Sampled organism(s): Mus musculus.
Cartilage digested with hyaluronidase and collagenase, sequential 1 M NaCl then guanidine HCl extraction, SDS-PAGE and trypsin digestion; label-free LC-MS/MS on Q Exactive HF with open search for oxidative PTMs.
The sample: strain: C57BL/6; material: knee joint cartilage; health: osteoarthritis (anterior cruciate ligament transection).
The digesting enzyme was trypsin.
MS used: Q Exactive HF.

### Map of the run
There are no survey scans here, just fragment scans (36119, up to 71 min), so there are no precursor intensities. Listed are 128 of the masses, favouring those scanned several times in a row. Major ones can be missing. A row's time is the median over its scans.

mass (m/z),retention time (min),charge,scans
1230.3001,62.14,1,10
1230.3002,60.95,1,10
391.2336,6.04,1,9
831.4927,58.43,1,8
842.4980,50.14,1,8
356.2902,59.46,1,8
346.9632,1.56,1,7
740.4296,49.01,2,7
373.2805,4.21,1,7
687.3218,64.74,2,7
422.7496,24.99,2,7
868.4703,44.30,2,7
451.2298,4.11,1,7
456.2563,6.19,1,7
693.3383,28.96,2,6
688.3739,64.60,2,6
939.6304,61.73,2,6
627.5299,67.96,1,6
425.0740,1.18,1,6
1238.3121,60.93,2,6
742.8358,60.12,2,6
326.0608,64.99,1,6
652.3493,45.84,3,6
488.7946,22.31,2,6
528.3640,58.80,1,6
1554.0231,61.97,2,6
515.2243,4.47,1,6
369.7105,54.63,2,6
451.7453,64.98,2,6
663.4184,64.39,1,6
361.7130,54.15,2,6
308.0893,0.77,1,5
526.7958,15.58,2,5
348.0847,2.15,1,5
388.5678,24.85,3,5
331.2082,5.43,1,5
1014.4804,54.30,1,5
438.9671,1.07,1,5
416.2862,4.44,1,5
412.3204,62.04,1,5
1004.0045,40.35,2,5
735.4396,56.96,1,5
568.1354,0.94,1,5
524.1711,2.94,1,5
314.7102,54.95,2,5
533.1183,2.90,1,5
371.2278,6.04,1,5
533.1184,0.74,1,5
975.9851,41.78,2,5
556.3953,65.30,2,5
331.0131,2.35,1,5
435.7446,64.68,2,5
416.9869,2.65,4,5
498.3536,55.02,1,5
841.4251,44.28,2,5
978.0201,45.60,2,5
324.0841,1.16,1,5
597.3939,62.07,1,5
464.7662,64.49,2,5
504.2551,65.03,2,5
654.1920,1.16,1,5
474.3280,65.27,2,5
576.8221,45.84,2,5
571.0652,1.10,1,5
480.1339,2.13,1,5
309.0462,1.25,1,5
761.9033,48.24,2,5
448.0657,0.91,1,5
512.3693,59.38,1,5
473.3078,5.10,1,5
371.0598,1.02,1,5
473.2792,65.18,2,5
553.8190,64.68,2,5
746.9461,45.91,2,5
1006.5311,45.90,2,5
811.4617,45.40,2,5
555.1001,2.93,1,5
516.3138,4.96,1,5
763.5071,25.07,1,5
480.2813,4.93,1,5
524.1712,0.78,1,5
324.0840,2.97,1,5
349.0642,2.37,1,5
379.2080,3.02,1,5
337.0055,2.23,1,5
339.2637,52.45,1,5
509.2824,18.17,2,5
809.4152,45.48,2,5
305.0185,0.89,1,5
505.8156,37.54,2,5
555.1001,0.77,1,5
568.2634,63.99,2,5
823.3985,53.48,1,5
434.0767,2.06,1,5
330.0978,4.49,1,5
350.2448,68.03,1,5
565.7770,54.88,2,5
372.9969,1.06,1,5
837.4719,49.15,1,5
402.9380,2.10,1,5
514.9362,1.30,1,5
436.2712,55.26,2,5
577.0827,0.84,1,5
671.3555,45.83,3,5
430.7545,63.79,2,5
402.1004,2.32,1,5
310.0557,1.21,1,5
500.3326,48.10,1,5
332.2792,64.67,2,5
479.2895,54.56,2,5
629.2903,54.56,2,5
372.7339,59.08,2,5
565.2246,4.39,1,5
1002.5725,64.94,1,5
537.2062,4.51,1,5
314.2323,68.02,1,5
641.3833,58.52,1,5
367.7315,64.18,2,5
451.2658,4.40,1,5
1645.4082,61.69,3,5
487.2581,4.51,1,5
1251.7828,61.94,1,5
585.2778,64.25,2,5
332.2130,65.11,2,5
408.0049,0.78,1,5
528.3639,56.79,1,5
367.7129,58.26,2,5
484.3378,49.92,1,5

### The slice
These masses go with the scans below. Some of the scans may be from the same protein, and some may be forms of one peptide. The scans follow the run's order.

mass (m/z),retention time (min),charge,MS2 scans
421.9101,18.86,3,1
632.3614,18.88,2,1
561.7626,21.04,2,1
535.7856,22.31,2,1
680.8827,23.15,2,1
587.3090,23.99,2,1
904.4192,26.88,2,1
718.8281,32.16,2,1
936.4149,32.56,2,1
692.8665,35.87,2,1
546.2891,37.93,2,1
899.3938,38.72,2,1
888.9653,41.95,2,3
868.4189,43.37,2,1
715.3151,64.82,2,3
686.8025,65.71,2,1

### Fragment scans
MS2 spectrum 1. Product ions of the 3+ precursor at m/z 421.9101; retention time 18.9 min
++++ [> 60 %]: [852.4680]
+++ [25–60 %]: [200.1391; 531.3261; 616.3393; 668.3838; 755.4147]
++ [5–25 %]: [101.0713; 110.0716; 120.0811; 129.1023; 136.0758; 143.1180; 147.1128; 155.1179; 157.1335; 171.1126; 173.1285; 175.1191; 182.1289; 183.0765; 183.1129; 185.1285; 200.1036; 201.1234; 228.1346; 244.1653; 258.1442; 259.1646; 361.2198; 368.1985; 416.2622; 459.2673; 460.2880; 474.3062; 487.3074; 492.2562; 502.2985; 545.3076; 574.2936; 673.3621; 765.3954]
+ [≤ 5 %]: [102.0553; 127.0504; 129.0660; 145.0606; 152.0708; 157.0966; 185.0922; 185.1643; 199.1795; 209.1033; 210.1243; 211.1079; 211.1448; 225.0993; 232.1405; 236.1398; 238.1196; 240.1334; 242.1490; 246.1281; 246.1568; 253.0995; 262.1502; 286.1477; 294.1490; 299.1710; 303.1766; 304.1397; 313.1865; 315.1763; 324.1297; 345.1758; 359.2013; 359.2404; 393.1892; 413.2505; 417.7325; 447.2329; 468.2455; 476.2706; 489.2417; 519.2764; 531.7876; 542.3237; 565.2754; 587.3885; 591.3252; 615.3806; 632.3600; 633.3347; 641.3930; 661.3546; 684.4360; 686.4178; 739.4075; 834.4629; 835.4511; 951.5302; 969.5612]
Assignment: LAQVPSHAVVSR
Reliability: 0.99
Ion assignments:
* 101.0713 = Q immonium
* 110.0716 = H immonium
* 143.1180 = int(AV-CO)
* 157.0966 = int(PS-CO)
* 157.1335 = a2+
* 171.1126 = int(AV)
* 175.1191 = y1+
* 185.0922 = int(PS)
* 185.1285 = b2+
* 200.1036 = int(AQ)
* 200.1391 = int(QV-CO)
* 209.1033 = int(HA)
* 225.0993 = int(SH)
* 228.1346 = int(QV)
* 262.1502 = y2+
* 299.1710 = int(AQV)
* 313.1865 = b3+
* 361.2198 = y3+
* 393.1892 = int(PSHA)
* 417.7325 = y8-H2O++
* 460.2880 = y4+
* 476.2706 = y9++
* 492.2562 = int(PSHAV)
* 531.3261 = y5+
* 531.7876 = y10-NH3++
* 545.3076 = b11++
* 591.3252 = int(PSHAVV)
* 632.3600 = precursor++
* 668.3838 = y6+
* 755.4147 = y7+
* 834.4629 = y8-H2O+
* 852.4680 = y8+
* 951.5302 = y9+

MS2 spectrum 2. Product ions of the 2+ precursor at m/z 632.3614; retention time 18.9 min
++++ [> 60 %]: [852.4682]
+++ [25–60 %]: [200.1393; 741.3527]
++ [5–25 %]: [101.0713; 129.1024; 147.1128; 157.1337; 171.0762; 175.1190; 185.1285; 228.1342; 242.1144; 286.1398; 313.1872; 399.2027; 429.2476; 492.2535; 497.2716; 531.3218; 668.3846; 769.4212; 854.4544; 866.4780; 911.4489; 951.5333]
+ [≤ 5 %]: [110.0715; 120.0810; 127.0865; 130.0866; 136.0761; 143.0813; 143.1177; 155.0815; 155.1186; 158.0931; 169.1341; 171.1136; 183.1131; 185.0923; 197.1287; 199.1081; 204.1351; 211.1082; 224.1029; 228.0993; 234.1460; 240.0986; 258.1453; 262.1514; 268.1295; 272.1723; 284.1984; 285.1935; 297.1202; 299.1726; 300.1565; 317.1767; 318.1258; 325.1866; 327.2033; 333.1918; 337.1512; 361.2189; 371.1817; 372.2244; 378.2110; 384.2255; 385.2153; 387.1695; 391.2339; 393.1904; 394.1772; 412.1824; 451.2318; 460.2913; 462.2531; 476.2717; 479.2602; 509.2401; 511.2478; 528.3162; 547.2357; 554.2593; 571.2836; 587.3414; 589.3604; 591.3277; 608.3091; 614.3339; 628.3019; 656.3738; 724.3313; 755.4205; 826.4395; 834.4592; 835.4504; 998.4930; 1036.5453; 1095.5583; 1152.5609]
The same neutral mass as scan 1, at another charge and at about the same time. Shared peaks include that scan's y3+, y4+, y5+, y6+, y7+, y8+, y9+ and y9++.
Assignment: LAQVPSHAVVSR
Reliability: 0.99
Ion assignments:
* 101.0713 = Q immonium
* 110.0715 = H immonium
* 157.1337 = a2+
* 158.0931 = y1-NH3+
* 175.1190 = y1+
* 185.1285 = b2+
* 262.1514 = y2+
* 285.1935 = a3+
* 299.1726 = int(AQV)
* 313.1872 = b3+
* 325.1866 = int(QVP)
* 361.2189 = y3+
* 378.2110 = y7++
* 393.1904 = int(PSHA)
* 460.2913 = y4+
* 476.2717 = y9++
* 492.2535 = int(PSHAV)
* 531.3218 = y5+
* 591.3277 = int(PSHAVV)
* 668.3846 = y6+
* 755.4205 = y7+
* 834.4592 = y8-H2O+
* 835.4504 = y8-NH3+
* 852.4682 = y8+
* 951.5333 = y9+

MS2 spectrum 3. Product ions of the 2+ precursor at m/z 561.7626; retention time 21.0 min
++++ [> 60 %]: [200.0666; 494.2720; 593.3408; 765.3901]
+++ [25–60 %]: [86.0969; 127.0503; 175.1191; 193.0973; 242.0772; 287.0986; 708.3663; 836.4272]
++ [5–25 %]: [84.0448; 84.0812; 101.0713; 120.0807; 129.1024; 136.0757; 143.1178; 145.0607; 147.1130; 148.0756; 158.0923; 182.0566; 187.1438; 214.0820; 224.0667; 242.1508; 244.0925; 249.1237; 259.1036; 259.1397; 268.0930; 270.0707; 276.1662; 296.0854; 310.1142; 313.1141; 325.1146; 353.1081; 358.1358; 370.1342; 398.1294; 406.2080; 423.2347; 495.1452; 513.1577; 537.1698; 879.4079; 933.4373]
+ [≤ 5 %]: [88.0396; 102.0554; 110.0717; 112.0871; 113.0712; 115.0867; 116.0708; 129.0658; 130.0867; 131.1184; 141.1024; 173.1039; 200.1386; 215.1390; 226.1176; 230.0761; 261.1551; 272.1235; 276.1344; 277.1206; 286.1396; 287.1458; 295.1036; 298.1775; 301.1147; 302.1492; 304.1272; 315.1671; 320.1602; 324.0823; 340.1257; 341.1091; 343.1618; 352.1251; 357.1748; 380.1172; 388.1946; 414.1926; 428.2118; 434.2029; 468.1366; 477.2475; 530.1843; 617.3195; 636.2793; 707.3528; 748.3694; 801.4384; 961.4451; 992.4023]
Assignment: (+57.02)-DNAGDVAFTR
Reliability: 0.60
Not ruled out: D(+57.02)NAGDVAFTR - 0.10
Too few site-determining ions to place the modification firmly.
Ion assignments under the best match:
* 88.0396 = D immonium
* 101.0713 = int(AG-CO)
* 112.0871 = R-NH3 immonium
* 120.0807 = F immonium
* 129.0658 = int(AG)
* 145.0607 = a1+
* 158.0923 = y1-NH3+
* 175.1191 = y1+
* 244.0925 = int(AGD)
* 249.1237 = int(FT)
* 259.1036 = a2+
* 259.1397 = y2-NH3+
* 270.0707 = b2-NH3+
* 272.1235 = int(GDV)
* 276.1662 = y2+
* 286.1396 = int(DVA)
* 287.0986 = b2+
* 302.1492 = int(AFT-H2O)
* 320.1602 = int(AFT)
* 340.1257 = b3-H2O+
* 341.1091 = b3-NH3+
* 343.1618 = int(AGDV)
* 358.1358 = b3+
* 398.1294 = b4-NH3+
* 406.2080 = y3-NH3+
* 423.2347 = y3+
* 477.2475 = y4-NH3+
* 494.2720 = y4+
* 513.1577 = b5-NH3+
* 530.1843 = b5+
* 593.3408 = y5+
* 708.3663 = y6+
* 748.3694 = y7-NH3+
* 765.3901 = y7+
* 836.4272 = y8+
* 933.4373 = y9-NH3+

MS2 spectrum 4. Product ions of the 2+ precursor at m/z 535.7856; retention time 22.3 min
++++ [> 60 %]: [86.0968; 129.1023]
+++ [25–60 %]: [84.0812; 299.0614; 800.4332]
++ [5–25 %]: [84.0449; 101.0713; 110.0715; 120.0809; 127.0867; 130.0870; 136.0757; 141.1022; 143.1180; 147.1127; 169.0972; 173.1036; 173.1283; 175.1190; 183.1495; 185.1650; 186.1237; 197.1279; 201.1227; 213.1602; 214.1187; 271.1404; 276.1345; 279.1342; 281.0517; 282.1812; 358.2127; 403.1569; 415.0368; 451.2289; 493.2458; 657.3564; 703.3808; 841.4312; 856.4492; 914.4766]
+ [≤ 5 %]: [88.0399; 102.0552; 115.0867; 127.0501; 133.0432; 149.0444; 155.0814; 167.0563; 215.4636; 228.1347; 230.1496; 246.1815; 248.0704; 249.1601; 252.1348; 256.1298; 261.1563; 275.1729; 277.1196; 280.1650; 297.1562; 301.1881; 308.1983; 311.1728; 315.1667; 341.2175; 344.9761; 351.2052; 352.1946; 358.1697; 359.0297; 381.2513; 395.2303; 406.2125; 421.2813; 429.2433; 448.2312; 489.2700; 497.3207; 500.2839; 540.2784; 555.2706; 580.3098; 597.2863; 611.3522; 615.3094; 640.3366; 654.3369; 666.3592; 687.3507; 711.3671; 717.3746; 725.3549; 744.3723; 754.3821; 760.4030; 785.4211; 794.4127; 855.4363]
Assignment: (+57.02)-VGGPPLSC(+57.02)VK
Reliability: 0.85
Ion assignments:
* 84.0812 = K-NH3 immonium
* 86.0968 = L/I immonium
* 129.1023 = a1+
* 130.0870 = y1-NH3+
* 133.0432 = C(cam) immonium
* 147.1127 = y1+
* 186.1237 = a2+
* 214.1187 = b2+
* 246.1815 = y2+
* 252.1348 = int(GPP)
* 271.1404 = b3+
* 308.1983 = int(PPL)
* 352.1946 = y6++
* 395.2303 = int(PPLS)
* 406.2125 = y3+
* 493.2458 = y4+
* 703.3808 = y6+
* 800.4332 = y7+
* 914.4766 = y9+

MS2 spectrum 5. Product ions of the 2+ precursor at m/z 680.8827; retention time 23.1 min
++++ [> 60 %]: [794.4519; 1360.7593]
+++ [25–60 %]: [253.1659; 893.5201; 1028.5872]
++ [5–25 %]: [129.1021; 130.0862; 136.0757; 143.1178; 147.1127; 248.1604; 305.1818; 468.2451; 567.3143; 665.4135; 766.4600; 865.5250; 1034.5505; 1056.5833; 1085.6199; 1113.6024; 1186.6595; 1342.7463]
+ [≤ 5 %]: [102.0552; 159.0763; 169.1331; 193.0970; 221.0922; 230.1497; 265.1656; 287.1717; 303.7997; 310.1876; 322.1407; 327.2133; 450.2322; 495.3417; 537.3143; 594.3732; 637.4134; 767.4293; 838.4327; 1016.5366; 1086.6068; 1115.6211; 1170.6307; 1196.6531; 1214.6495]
Assignment: (+57.02)-LRPVAAEVYGTK
Reliability: 0.70
Ion assignments:
* 102.0552 = E immonium
* 129.1021 = y1-H2O+
* 130.0862 = y1-NH3+
* 136.0757 = Y immonium
* 143.1178 = a1+
* 147.1127 = y1+
* 159.0763 = int(GT)
* 193.0970 = int(YG-CO)
* 221.0922 = int(YG)
* 230.1497 = y2-H2O+
* 248.1604 = y2+
* 287.1717 = y3-H2O+
* 305.1818 = y3+
* 310.1876 = b2-NH3+
* 322.1407 = int(YGT)
* 327.2133 = b2+
* 450.2322 = y4-H2O+
* 468.2451 = y4+
* 567.3143 = y5+
* 594.3732 = b5+
* 637.4134 = a6+
* 665.4135 = b6+
* 766.4600 = a7+
* 794.4519 = b7+
* 838.4327 = y8+
* 865.5250 = a8+
* 893.5201 = b8+
* 1016.5366 = y10-H2O+
* 1028.5872 = a9+
* 1034.5505 = y10+
* 1056.5833 = b9+
* 1113.6024 = b10+
* 1186.6595 = a11+
* 1214.6495 = b11+
* 1360.7593 = precursor+

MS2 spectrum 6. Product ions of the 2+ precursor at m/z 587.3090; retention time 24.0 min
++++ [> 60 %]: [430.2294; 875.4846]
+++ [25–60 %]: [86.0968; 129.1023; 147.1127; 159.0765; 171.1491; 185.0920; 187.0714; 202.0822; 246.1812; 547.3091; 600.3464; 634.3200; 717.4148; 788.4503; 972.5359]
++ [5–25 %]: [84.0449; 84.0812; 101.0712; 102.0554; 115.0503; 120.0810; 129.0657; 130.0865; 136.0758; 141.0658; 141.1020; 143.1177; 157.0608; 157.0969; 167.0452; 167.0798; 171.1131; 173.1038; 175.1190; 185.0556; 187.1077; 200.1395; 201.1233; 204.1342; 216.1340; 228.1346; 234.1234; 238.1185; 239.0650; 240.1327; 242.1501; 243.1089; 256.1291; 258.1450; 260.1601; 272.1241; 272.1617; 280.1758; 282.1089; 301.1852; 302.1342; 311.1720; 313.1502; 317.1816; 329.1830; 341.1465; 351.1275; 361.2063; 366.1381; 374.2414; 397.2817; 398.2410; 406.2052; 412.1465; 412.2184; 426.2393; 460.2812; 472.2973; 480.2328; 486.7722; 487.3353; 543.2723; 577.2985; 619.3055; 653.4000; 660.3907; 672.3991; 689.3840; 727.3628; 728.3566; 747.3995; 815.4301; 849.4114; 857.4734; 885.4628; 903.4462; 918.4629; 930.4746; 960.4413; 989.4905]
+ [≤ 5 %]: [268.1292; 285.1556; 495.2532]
Assignment: SNPSAGISVDVK
Reliability: 0.99
Ion assignments:
* 84.0812 = K-NH3 immonium
* 86.0968 = L/I immonium
* 129.1023 = y1-H2O+
* 130.0865 = y1-NH3+
* 147.1127 = y1+
* 185.0556 = b2-NH3+
* 202.0822 = b2+
* 238.1185 = int(PSA-H2O)
* 240.1327 = int(GIS-H2O)
* 242.1501 = int(AGI)
* 246.1812 = y2+
* 256.1291 = int(PSA)
* 258.1450 = int(GIS)
* 282.1089 = b3-NH3+
* 302.1342 = int(SVD)
* 313.1502 = int(PSAG)
* 329.1830 = int(SAGI)
* 361.2063 = y3+
* 460.2812 = y4+
* 486.7722 = y10++
* 547.3091 = y5+
* 660.3907 = y6+
* 717.4148 = y7+
* 788.4503 = y8+
* 857.4734 = y9-H2O+
* 875.4846 = y9+
* 972.5359 = y10+

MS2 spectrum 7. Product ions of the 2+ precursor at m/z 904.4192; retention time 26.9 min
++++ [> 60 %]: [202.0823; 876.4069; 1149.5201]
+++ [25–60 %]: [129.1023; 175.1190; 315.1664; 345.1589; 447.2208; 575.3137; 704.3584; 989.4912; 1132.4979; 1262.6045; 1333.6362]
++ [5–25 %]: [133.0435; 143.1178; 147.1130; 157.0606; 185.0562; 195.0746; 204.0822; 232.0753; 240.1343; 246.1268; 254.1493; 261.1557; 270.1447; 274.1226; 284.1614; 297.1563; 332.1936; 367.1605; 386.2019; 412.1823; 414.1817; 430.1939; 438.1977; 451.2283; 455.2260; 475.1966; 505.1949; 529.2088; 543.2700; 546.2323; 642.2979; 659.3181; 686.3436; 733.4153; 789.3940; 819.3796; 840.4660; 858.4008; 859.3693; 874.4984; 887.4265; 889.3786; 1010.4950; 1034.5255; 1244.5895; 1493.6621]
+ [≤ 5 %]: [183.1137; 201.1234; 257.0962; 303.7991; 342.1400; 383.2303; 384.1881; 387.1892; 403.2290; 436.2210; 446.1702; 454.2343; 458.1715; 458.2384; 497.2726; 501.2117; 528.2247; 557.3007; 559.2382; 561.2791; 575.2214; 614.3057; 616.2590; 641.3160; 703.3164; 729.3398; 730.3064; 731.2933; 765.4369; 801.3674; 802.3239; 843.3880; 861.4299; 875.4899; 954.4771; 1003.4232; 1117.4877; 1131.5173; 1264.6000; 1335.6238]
Assignment: SNLC(+57.02)ALC(+57.02)IGDEKGENK
Reliability: 0.99
Ion assignments:
* 129.1023 = y1-H2O+
* 133.0435 = C(cam) immonium
* 147.1130 = y1+
* 185.0562 = b2-NH3+
* 202.0823 = b2+
* 204.0822 = int(C(+57.02)A-CO)
* 232.0753 = int(C(+57.02)A)
* 246.1268 = int(LC(+57.02)-CO)
* 261.1557 = y2+
* 274.1226 = int(LC(+57.02))
* 297.1563 = b3-H2O+
* 315.1664 = b3+
* 345.1589 = int(LC(+57.02)A)
* 430.1939 = y4-NH3+
* 446.1702 = int(C(+57.02)IGD)
* 447.2208 = y4+
* 458.1715 = b4-NH3+
* 475.1966 = b4+
* 528.2247 = b5-H2O+
* 529.2088 = b5-NH3+
* 546.2323 = b5+
* 557.3007 = y5-H2O+
* 575.3137 = y5+
* 642.2979 = b6-NH3+
* 659.3181 = b6+
* 686.3436 = y6-H2O+
* 704.3584 = y6+
* 801.3674 = y7-H2O+
* 802.3239 = b7-NH3+
* 819.3796 = y7+
* 858.4008 = y8-H2O+
* 876.4069 = y8+
* 989.4912 = y9+
* 1131.5173 = y10-H2O+
* 1132.4979 = y10-NH3+
* 1149.5201 = y10+
* 1244.5895 = y11-H2O+
* 1262.6045 = y11+
* 1333.6362 = y12+
* 1493.6621 = y13+

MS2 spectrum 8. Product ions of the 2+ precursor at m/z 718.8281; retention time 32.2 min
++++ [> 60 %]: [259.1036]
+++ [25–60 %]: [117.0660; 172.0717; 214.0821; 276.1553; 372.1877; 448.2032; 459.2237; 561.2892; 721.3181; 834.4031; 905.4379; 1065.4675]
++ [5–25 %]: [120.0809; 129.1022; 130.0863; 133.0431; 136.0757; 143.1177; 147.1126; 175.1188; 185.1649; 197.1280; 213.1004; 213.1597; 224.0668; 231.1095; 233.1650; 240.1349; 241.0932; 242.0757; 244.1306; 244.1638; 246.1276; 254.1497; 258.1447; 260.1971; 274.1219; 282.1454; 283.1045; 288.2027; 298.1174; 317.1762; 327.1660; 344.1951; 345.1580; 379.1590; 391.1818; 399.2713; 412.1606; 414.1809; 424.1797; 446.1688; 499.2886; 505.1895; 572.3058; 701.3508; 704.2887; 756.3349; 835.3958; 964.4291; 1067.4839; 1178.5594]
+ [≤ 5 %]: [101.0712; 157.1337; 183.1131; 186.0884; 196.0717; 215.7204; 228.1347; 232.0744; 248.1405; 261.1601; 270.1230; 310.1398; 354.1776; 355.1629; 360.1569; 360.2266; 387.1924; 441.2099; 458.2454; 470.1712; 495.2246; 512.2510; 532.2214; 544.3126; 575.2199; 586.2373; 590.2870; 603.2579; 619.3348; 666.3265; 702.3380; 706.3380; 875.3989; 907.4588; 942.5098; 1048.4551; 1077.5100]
Assignment: (+57.02)-SNLC(+57.02)ALC(+57.02)IGDEK
Reliability: 0.65
Ion assignments:
* 117.0660 = a1+
* 129.1022 = y1-H2O+
* 130.0863 = y1-NH3+
* 133.0431 = C(cam) immonium
* 147.1126 = y1+
* 228.1347 = int(NL)
* 231.1095 = a2+
* 232.0744 = int(C(+57.02)A)
* 241.0932 = b2-H2O+
* 242.0757 = b2-NH3+
* 246.1276 = int(LC(+57.02)-CO)
* 258.1447 = y2-H2O+
* 259.1036 = b2+
* 274.1219 = int(LC(+57.02))
* 276.1553 = y2+
* 344.1951 = a3+
* 345.1580 = int(LC(+57.02)A)
* 354.1776 = b3-H2O+
* 355.1629 = b3-NH3+
* 372.1877 = b3+
* 391.1818 = y3+
* 446.1688 = int(C(+57.02)IGD)
* 448.2032 = y4+
* 458.2454 = int(LC(+57.02)AL)
* 505.1895 = int(C(+57.02)ALC(+57.02))
* 532.2214 = b4+
* 561.2892 = y5+
* 603.2579 = b5+
* 704.2887 = y6-NH3+
* 721.3181 = y6+
* 834.4031 = y7+
* 905.4379 = y8+
* 1065.4675 = y9+
* 1178.5594 = y10+

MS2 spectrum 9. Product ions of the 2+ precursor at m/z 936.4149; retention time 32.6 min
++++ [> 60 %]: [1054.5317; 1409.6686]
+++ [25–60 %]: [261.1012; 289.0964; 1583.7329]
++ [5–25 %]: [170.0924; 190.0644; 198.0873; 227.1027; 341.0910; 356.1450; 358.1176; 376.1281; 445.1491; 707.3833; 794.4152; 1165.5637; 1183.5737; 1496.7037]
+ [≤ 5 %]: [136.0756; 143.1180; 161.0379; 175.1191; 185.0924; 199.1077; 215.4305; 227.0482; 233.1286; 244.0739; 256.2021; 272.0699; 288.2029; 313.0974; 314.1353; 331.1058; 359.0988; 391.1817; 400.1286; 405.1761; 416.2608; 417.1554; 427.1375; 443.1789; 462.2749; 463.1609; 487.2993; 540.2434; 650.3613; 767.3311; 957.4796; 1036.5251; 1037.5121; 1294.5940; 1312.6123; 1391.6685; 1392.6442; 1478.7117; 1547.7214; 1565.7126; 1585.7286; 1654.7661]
Assignment: (+57.02)-C(+57.02)ASSPEEPYSGYAGALR
Reliability: 0.70
Ion assignments:
* 136.0756 = Y immonium
* 175.1191 = y1+
* 185.0924 = int(SP)
* 190.0644 = a1+
* 199.1077 = int(PE-CO)
* 227.1027 = int(PE)
* 261.1012 = a2+
* 288.2029 = y2+
* 289.0964 = b2+
* 314.1353 = int(SPE)
* 356.1450 = int(PEE)
* 358.1176 = b3-H2O+
* 376.1281 = b3+
* 405.1761 = int(PYSG)
* 416.2608 = y4+
* 443.1789 = int(SPEE)
* 445.1491 = b4-H2O+
* 463.1609 = b4+
* 487.2993 = y5+
* 650.3613 = y6+
* 707.3833 = y7+
* 794.4152 = y8+
* 957.4796 = y9+
* 1036.5251 = y10-H2O+
* 1037.5121 = y10-NH3+
* 1054.5317 = y10+
* 1165.5637 = y11-H2O+
* 1183.5737 = y11+
* 1294.5940 = y12-H2O+
* 1312.6123 = y12+
* 1391.6685 = y13-H2O+
* 1392.6442 = y13-NH3+
* 1409.6686 = y13+
* 1496.7037 = y14+
* 1565.7126 = y15-H2O+
* 1583.7329 = y15+
* 1654.7661 = y16+

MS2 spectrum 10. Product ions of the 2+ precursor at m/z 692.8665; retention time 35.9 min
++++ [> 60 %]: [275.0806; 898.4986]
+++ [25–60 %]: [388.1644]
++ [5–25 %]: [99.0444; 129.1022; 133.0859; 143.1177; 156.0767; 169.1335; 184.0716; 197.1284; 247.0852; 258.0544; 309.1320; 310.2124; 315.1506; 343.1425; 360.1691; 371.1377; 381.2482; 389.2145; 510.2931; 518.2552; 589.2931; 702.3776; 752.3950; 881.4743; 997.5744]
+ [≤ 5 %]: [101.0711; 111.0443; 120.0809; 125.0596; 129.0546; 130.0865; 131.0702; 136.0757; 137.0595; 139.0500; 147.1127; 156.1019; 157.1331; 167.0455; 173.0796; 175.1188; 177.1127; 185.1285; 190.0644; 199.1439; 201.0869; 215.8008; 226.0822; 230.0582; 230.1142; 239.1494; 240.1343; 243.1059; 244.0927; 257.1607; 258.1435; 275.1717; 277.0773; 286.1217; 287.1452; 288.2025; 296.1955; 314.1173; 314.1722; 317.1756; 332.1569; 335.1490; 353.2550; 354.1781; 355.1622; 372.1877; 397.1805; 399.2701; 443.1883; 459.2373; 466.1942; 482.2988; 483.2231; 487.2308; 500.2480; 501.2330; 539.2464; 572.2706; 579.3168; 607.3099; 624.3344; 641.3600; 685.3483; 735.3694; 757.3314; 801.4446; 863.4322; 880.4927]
Assignment: (+57.02)-C(+57.02)GLVPVLAENQK
Reliability: 0.75
Ion assignments:
* 101.0711 = Q immonium
* 129.1022 = y1-H2O+
* 130.0865 = y1-NH3+
* 147.1127 = y1+
* 157.1331 = int(LA-CO)
* 169.1335 = int(VP-CO)
* 185.1285 = int(LA)
* 190.0644 = a1+
* 197.1284 = int(VP)
* 201.0869 = int(AE)
* 226.0822 = int(EN-H2O)
* 244.0927 = int(EN)
* 247.0852 = a2+
* 257.1607 = y2-H2O+
* 258.1435 = y2-NH3+
* 275.0806 = b2+
* 275.1717 = y2+
* 296.1955 = int(VPV)
* 310.2124 = int(LVP)
* 314.1722 = int(LAE)
* 360.1691 = a3+
* 372.1877 = y3-NH3+
* 381.2482 = int(PVLA)
* 388.1644 = b3+
* 389.2145 = y3+
* 443.1883 = int(AENQ)
* 459.2373 = a4+
* 487.2308 = b4+
* 500.2480 = y4-H2O+
* 501.2330 = y4-NH3+
* 510.2931 = int(PVLAE)
* 518.2552 = y4+
* 572.2706 = y5-NH3+
* 589.2931 = y5+
* 624.3344 = int(PVLAEN)
* 685.3483 = y6-NH3+
* 702.3776 = y6+
* 801.4446 = y7+
* 880.4927 = y8-H2O+
* 881.4743 = y8-NH3+
* 898.4986 = y8+
* 997.5744 = y9+

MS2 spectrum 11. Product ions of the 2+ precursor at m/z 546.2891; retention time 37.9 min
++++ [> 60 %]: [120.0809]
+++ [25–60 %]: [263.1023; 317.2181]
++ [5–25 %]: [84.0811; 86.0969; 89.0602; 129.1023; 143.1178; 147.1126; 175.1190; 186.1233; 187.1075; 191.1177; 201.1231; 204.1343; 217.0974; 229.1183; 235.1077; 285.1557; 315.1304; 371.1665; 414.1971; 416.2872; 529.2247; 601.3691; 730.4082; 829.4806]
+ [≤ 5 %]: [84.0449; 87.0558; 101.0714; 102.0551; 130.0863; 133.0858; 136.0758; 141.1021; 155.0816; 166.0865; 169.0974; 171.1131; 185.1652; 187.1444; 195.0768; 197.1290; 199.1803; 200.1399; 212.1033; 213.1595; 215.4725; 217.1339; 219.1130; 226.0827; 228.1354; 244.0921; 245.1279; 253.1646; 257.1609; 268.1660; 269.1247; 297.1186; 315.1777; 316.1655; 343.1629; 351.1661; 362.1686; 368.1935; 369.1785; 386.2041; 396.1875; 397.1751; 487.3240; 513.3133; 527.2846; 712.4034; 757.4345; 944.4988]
Assignment: FDVENAVLGK
Reliability: 0.99
Ion assignments:
* 84.0449 = E-H2O immonium
* 84.0811 = K-NH3 immonium
* 86.0969 = L/I immonium
* 87.0558 = N immonium
* 102.0551 = E immonium
* 120.0809 = F immonium
* 129.1023 = y1-H2O+
* 130.0863 = y1-NH3+
* 143.1178 = int(AV-CO)
* 147.1126 = y1+
* 171.1131 = int(AV)
* 185.1652 = int(VL-CO)
* 186.1233 = y2-H2O+
* 187.1075 = y2-NH3+
* 201.1231 = int(VE-CO)
* 204.1343 = y2+
* 213.1595 = int(VL)
* 226.0827 = int(EN-H2O)
* 229.1183 = int(VE)
* 235.1077 = a2+
* 244.0921 = int(EN)
* 263.1023 = b2+
* 285.1557 = int(NAV)
* 297.1186 = int(ENA-H2O)
* 315.1304 = int(ENA)
* 317.2181 = y3+
* 343.1629 = int(VEN)
* 362.1686 = b3+
* 414.1971 = int(VENA)
* 416.2872 = y4+
* 487.3240 = y5+
* 601.3691 = y6+
* 712.4034 = y7-H2O+
* 730.4082 = y7+
* 829.4806 = y8+
* 944.4988 = y9+

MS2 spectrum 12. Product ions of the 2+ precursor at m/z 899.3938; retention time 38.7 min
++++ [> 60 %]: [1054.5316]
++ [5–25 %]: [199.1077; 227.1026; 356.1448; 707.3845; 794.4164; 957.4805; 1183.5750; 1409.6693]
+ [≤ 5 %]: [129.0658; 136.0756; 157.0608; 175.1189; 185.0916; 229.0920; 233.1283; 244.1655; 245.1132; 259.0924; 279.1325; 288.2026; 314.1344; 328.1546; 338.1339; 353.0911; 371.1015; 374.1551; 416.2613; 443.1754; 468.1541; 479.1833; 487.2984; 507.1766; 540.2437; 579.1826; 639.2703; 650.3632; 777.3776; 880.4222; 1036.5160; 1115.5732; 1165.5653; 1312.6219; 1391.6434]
Assignment: C(+39.99)ASSPEEPYSGYAGALR
Reliability: 0.70
Ion assignments:
* 129.0658 = int(AG)
* 136.0756 = Y immonium
* 175.1189 = y1+
* 185.0916 = int(SP)
* 199.1077 = int(PE-CO)
* 227.1026 = int(PE)
* 259.0924 = int(EE)
* 288.2026 = y2+
* 314.1344 = int(SPE)
* 338.1339 = int(PEE-H2O)
* 356.1448 = int(PEE)
* 371.1015 = b4-H2O+
* 416.2613 = y4+
* 443.1754 = int(SPEE)
* 468.1541 = b5-H2O+
* 487.2984 = y5+
* 650.3632 = y6+
* 707.3845 = y7+
* 794.4164 = y8+
* 957.4805 = y9+
* 1036.5160 = y10-H2O+
* 1054.5316 = y10+
* 1165.5653 = y11-H2O+
* 1183.5750 = y11+
* 1312.6219 = y12+
* 1409.6693 = y13+

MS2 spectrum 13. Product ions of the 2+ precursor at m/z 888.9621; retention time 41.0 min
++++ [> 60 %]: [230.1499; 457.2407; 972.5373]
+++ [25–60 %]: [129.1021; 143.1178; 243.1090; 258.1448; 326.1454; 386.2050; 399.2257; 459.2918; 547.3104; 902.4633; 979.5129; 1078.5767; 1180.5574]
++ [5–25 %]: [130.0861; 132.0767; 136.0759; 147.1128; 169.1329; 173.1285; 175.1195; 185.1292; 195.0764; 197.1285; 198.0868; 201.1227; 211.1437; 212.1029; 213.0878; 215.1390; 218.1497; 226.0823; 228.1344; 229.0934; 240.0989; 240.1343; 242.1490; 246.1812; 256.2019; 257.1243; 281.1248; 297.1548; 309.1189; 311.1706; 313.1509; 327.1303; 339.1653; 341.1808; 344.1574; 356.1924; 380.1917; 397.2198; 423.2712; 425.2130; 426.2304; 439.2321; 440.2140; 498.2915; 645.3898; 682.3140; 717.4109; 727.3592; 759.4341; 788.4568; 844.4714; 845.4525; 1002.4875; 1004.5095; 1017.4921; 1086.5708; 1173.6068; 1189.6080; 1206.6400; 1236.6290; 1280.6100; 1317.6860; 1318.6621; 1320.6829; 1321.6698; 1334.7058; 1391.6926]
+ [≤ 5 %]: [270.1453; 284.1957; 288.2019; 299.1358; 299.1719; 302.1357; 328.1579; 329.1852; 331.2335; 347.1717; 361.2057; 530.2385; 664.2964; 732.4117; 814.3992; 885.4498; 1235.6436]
Compared with scan 6, this peptide measures about 603.31 Da heavier. The peaks in common include scan 6's y1+, y2+, y3+, y5+, y7+, y8+ and y10+.
Assignment: (+57.02)-SLQAFSNPSAGISVDVK
Reliability: 0.70
Ion assignments:
* 129.1021 = y1-H2O+
* 130.0861 = y1-NH3+
* 147.1128 = y1+
* 230.1499 = a2+
* 240.1343 = b2-H2O+
* 242.1490 = int(AGI)
* 246.1812 = y2+
* 258.1448 = b2+
* 281.1248 = int(SNP-H2O)
* 299.1358 = int(SNP)
* 302.1357 = int(SVD)
* 313.1509 = int(PSAG)
* 347.1717 = int(QAF)
* 361.2057 = y3+
* 386.2050 = b3+
* 439.2321 = b4-H2O+
* 440.2140 = b4-NH3+
* 457.2407 = b4+
* 547.3104 = y5+
* 717.4109 = y7+
* 788.4568 = y8+
* 972.5373 = y10+
* 1086.5708 = y11+
* 1173.6068 = y12+
* 1320.6829 = y13+
* 1391.6926 = y14+

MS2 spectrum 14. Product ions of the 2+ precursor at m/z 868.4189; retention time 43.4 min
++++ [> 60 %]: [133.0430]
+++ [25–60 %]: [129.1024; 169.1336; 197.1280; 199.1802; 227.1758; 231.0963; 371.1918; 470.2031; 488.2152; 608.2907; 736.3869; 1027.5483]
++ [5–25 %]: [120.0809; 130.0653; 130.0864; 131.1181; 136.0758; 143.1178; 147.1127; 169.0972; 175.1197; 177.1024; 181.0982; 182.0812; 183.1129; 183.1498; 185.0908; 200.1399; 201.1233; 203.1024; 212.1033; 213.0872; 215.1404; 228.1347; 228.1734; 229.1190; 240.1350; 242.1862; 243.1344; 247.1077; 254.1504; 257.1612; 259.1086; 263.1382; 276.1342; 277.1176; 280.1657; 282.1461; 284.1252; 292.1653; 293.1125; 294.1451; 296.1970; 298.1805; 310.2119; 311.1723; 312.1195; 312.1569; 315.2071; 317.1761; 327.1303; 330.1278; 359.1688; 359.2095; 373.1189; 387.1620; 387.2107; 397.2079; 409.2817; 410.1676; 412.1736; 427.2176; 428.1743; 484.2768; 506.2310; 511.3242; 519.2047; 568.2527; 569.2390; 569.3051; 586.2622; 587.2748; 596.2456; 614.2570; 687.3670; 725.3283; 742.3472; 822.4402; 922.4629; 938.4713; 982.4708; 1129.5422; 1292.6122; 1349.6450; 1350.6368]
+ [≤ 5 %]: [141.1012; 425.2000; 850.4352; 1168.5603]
Assignment: LLC(+57.02)PDNTWKPVTEY
Reliability: 0.99
Ion assignments:
* 133.0430 = C(cam) immonium
* 136.0758 = Y immonium
* 182.0812 = y1+
* 199.1802 = a2+
* 227.1758 = b2+
* 293.1125 = y2-H2O+
* 327.1303 = int(PDN)
* 359.2095 = a3+
* 373.1189 = int(C(+57.02)PD)
* 387.2107 = b3+
* 412.1736 = y3+
* 427.2176 = int(PVTE)
* 608.2907 = y5+
* 614.2570 = int(PDNTW)
* 736.3869 = y6+
* 742.3472 = int(PDNTWK)
* 922.4629 = y7+
* 1349.6450 = y11+
* 1350.6368 = y11+ isotope

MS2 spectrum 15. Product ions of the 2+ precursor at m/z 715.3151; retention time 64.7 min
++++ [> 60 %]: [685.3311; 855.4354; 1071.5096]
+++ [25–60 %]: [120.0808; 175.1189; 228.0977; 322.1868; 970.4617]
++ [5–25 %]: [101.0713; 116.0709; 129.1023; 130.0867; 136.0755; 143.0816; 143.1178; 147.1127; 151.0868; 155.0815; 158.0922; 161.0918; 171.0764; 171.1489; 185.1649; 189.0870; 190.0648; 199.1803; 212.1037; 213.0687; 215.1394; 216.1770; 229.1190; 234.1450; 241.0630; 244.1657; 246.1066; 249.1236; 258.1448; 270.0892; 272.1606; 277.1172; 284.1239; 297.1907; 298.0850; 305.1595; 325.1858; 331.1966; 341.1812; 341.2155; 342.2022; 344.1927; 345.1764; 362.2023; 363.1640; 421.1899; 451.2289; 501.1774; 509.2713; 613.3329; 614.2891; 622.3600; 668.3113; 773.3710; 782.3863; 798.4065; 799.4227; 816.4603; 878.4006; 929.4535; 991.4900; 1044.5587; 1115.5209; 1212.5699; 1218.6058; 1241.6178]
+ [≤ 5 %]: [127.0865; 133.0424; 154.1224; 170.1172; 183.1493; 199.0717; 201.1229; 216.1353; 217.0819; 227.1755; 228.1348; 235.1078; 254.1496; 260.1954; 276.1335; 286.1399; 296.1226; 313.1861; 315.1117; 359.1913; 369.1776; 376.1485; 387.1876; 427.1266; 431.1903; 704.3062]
Assignment: (+57.02)-C(+57.02)PGEFC(+57.02)LFQSK
Reliability: 0.90
Ion assignments:
* 101.0713 = Q immonium
* 120.0808 = F immonium
* 129.1023 = y1-H2O+
* 130.0867 = y1-NH3+
* 133.0424 = C(cam) immonium
* 147.1127 = y1+
* 190.0648 = a1+
* 216.1353 = y2-H2O+
* 234.1450 = y2+
* 315.1117 = b2+
* 344.1927 = y3-H2O+
* 345.1764 = y3-NH3+
* 362.2023 = y3+
* 501.1774 = b4+
* 509.2713 = y4+
* 622.3600 = y5+
* 782.3863 = y6+
* 929.4535 = y7+
* 1115.5209 = y9+
* 1212.5699 = y10+

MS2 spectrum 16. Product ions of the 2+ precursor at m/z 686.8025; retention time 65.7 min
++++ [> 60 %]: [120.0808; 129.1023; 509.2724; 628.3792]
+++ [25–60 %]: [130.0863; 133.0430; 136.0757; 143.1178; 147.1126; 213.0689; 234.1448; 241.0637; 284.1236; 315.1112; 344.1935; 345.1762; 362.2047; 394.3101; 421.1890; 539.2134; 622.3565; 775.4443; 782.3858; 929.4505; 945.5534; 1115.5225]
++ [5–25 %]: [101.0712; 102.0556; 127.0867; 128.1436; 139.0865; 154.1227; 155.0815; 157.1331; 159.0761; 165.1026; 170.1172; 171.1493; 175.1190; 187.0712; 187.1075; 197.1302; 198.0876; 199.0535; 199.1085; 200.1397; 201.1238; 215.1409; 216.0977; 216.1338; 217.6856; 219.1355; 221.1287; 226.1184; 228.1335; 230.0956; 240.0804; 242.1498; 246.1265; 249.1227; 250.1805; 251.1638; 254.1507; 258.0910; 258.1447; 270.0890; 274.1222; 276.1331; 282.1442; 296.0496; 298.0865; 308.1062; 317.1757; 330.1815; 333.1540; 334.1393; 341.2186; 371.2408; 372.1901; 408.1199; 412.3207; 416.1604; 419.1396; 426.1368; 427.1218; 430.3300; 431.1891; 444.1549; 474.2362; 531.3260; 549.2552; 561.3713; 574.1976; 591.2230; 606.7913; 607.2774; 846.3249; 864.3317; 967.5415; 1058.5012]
Compared with scan 15, the neutral mass is about 57.03 Da lighter. The peaks in common include that scan's y1+, y2+, y3+, y4+, y5+, y6+, y7+ and y9+. Shifted by that mass: scan 15's b2+ to 258.0910, b4+ to 444.1549.
Assignment: C(+57.02)PGEFC(+57.02)LFQSK
Reliability: 0.99
Ion assignments:
* 101.0712 = Q immonium
* 102.0556 = E immonium
* 120.0808 = F immonium
* 127.0867 = int(PG-CO)
* 129.1023 = y1-H2O+
* 130.0863 = y1-NH3+
* 133.0430 = a1+
* 147.1126 = y1+
* 155.0815 = int(PG)
* 159.0761 = int(GE-CO)
* 187.0712 = int(GE)
* 198.0876 = int(QS-H2O)
* 216.0977 = int(QS)
* 216.1338 = y2-H2O+
* 230.0956 = a2+
* 234.1448 = y2+
* 240.0804 = b2-H2O+
* 246.1265 = int(C(+57.02)L-CO)
* 258.0910 = b2+
* 274.1222 = int(C(+57.02)L)
* 276.1331 = int(FQ)
* 284.1236 = int(PGE)
* 308.1062 = int(FC(+57.02))
* 315.1112 = b3+
* 334.1393 = int(GEF)
* 344.1935 = y3-H2O+
* 345.1762 = y3-NH3+
* 362.2047 = y3+
* 416.1604 = a4+
* 421.1890 = int(FC(+57.02)L)
* 431.1891 = int(PGEF)
* 444.1549 = b4+
* 509.2724 = y4+
* 549.2552 = y9-H2O++
* 591.2230 = b5+
* 606.7913 = y10++
* 622.3565 = y5+
* 782.3858 = y6+
* 846.3249 = b7-H2O+
* 864.3317 = b7+
* 929.4505 = y7+
* 1058.5012 = y8+
* 1115.5225 = y9+

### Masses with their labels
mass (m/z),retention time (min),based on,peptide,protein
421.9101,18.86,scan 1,LAQVPSHAVVSR,Ltf
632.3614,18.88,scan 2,LAQVPSHAVVSR,Ltf
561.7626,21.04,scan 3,(+57.02)-DNAGDVAFTR (uncertain),"Ltf, if the peptide is right"
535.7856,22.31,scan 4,(+57.02)-VGGPPLSC(+57.02)VK,Ltf
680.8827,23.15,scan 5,(+57.02)-LRPVAAEVYGTK (uncertain),"Ltf, if the peptide is right"
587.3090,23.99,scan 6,SNPSAGISVDVK,Pld4
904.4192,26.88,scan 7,SNLC(+57.02)ALC(+57.02)IGDEKGENK,Ltf
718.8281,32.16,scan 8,(+57.02)-SNLC(+57.02)ALC(+57.02)IGDEK (uncertain),"Ltf, if the peptide is right"
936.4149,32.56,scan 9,(+57.02)-C(+57.02)ASSPEEPYSGYAGALR (uncertain),"Ltf, if the peptide is right"
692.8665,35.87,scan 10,(+57.02)-C(+57.02)GLVPVLAENQK (uncertain),"Ltf, if the peptide is right"
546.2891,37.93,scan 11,FDVENAVLGK,F13a1
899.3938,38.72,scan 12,C(+39.99)ASSPEEPYSGYAGALR (uncertain),"Ltf, if the peptide is right"
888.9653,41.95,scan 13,(+57.02)-SLQAFSNPSAGISVDVK (uncertain),"Pld4, if the peptide is right"
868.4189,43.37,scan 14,LLC(+57.02)PDNTWKPVTEY,Ltf
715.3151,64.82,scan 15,(+57.02)-C(+57.02)PGEFC(+57.02)LFQSK,Ltf
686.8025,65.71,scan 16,C(+57.02)PGEFC(+57.02)LFQSK,Ltf

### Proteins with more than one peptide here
- Scans 1, 2, 4, 7, 14, 15 and 16: 5 peptides of Lactotransferrin (Ltf, P08071). These scans cover residues 47-56, 247-260, 265-276, 517-532 and 643-653 of its 707 residues. Scans 3, 5, 8, 9, 10 and 12 may belong here too.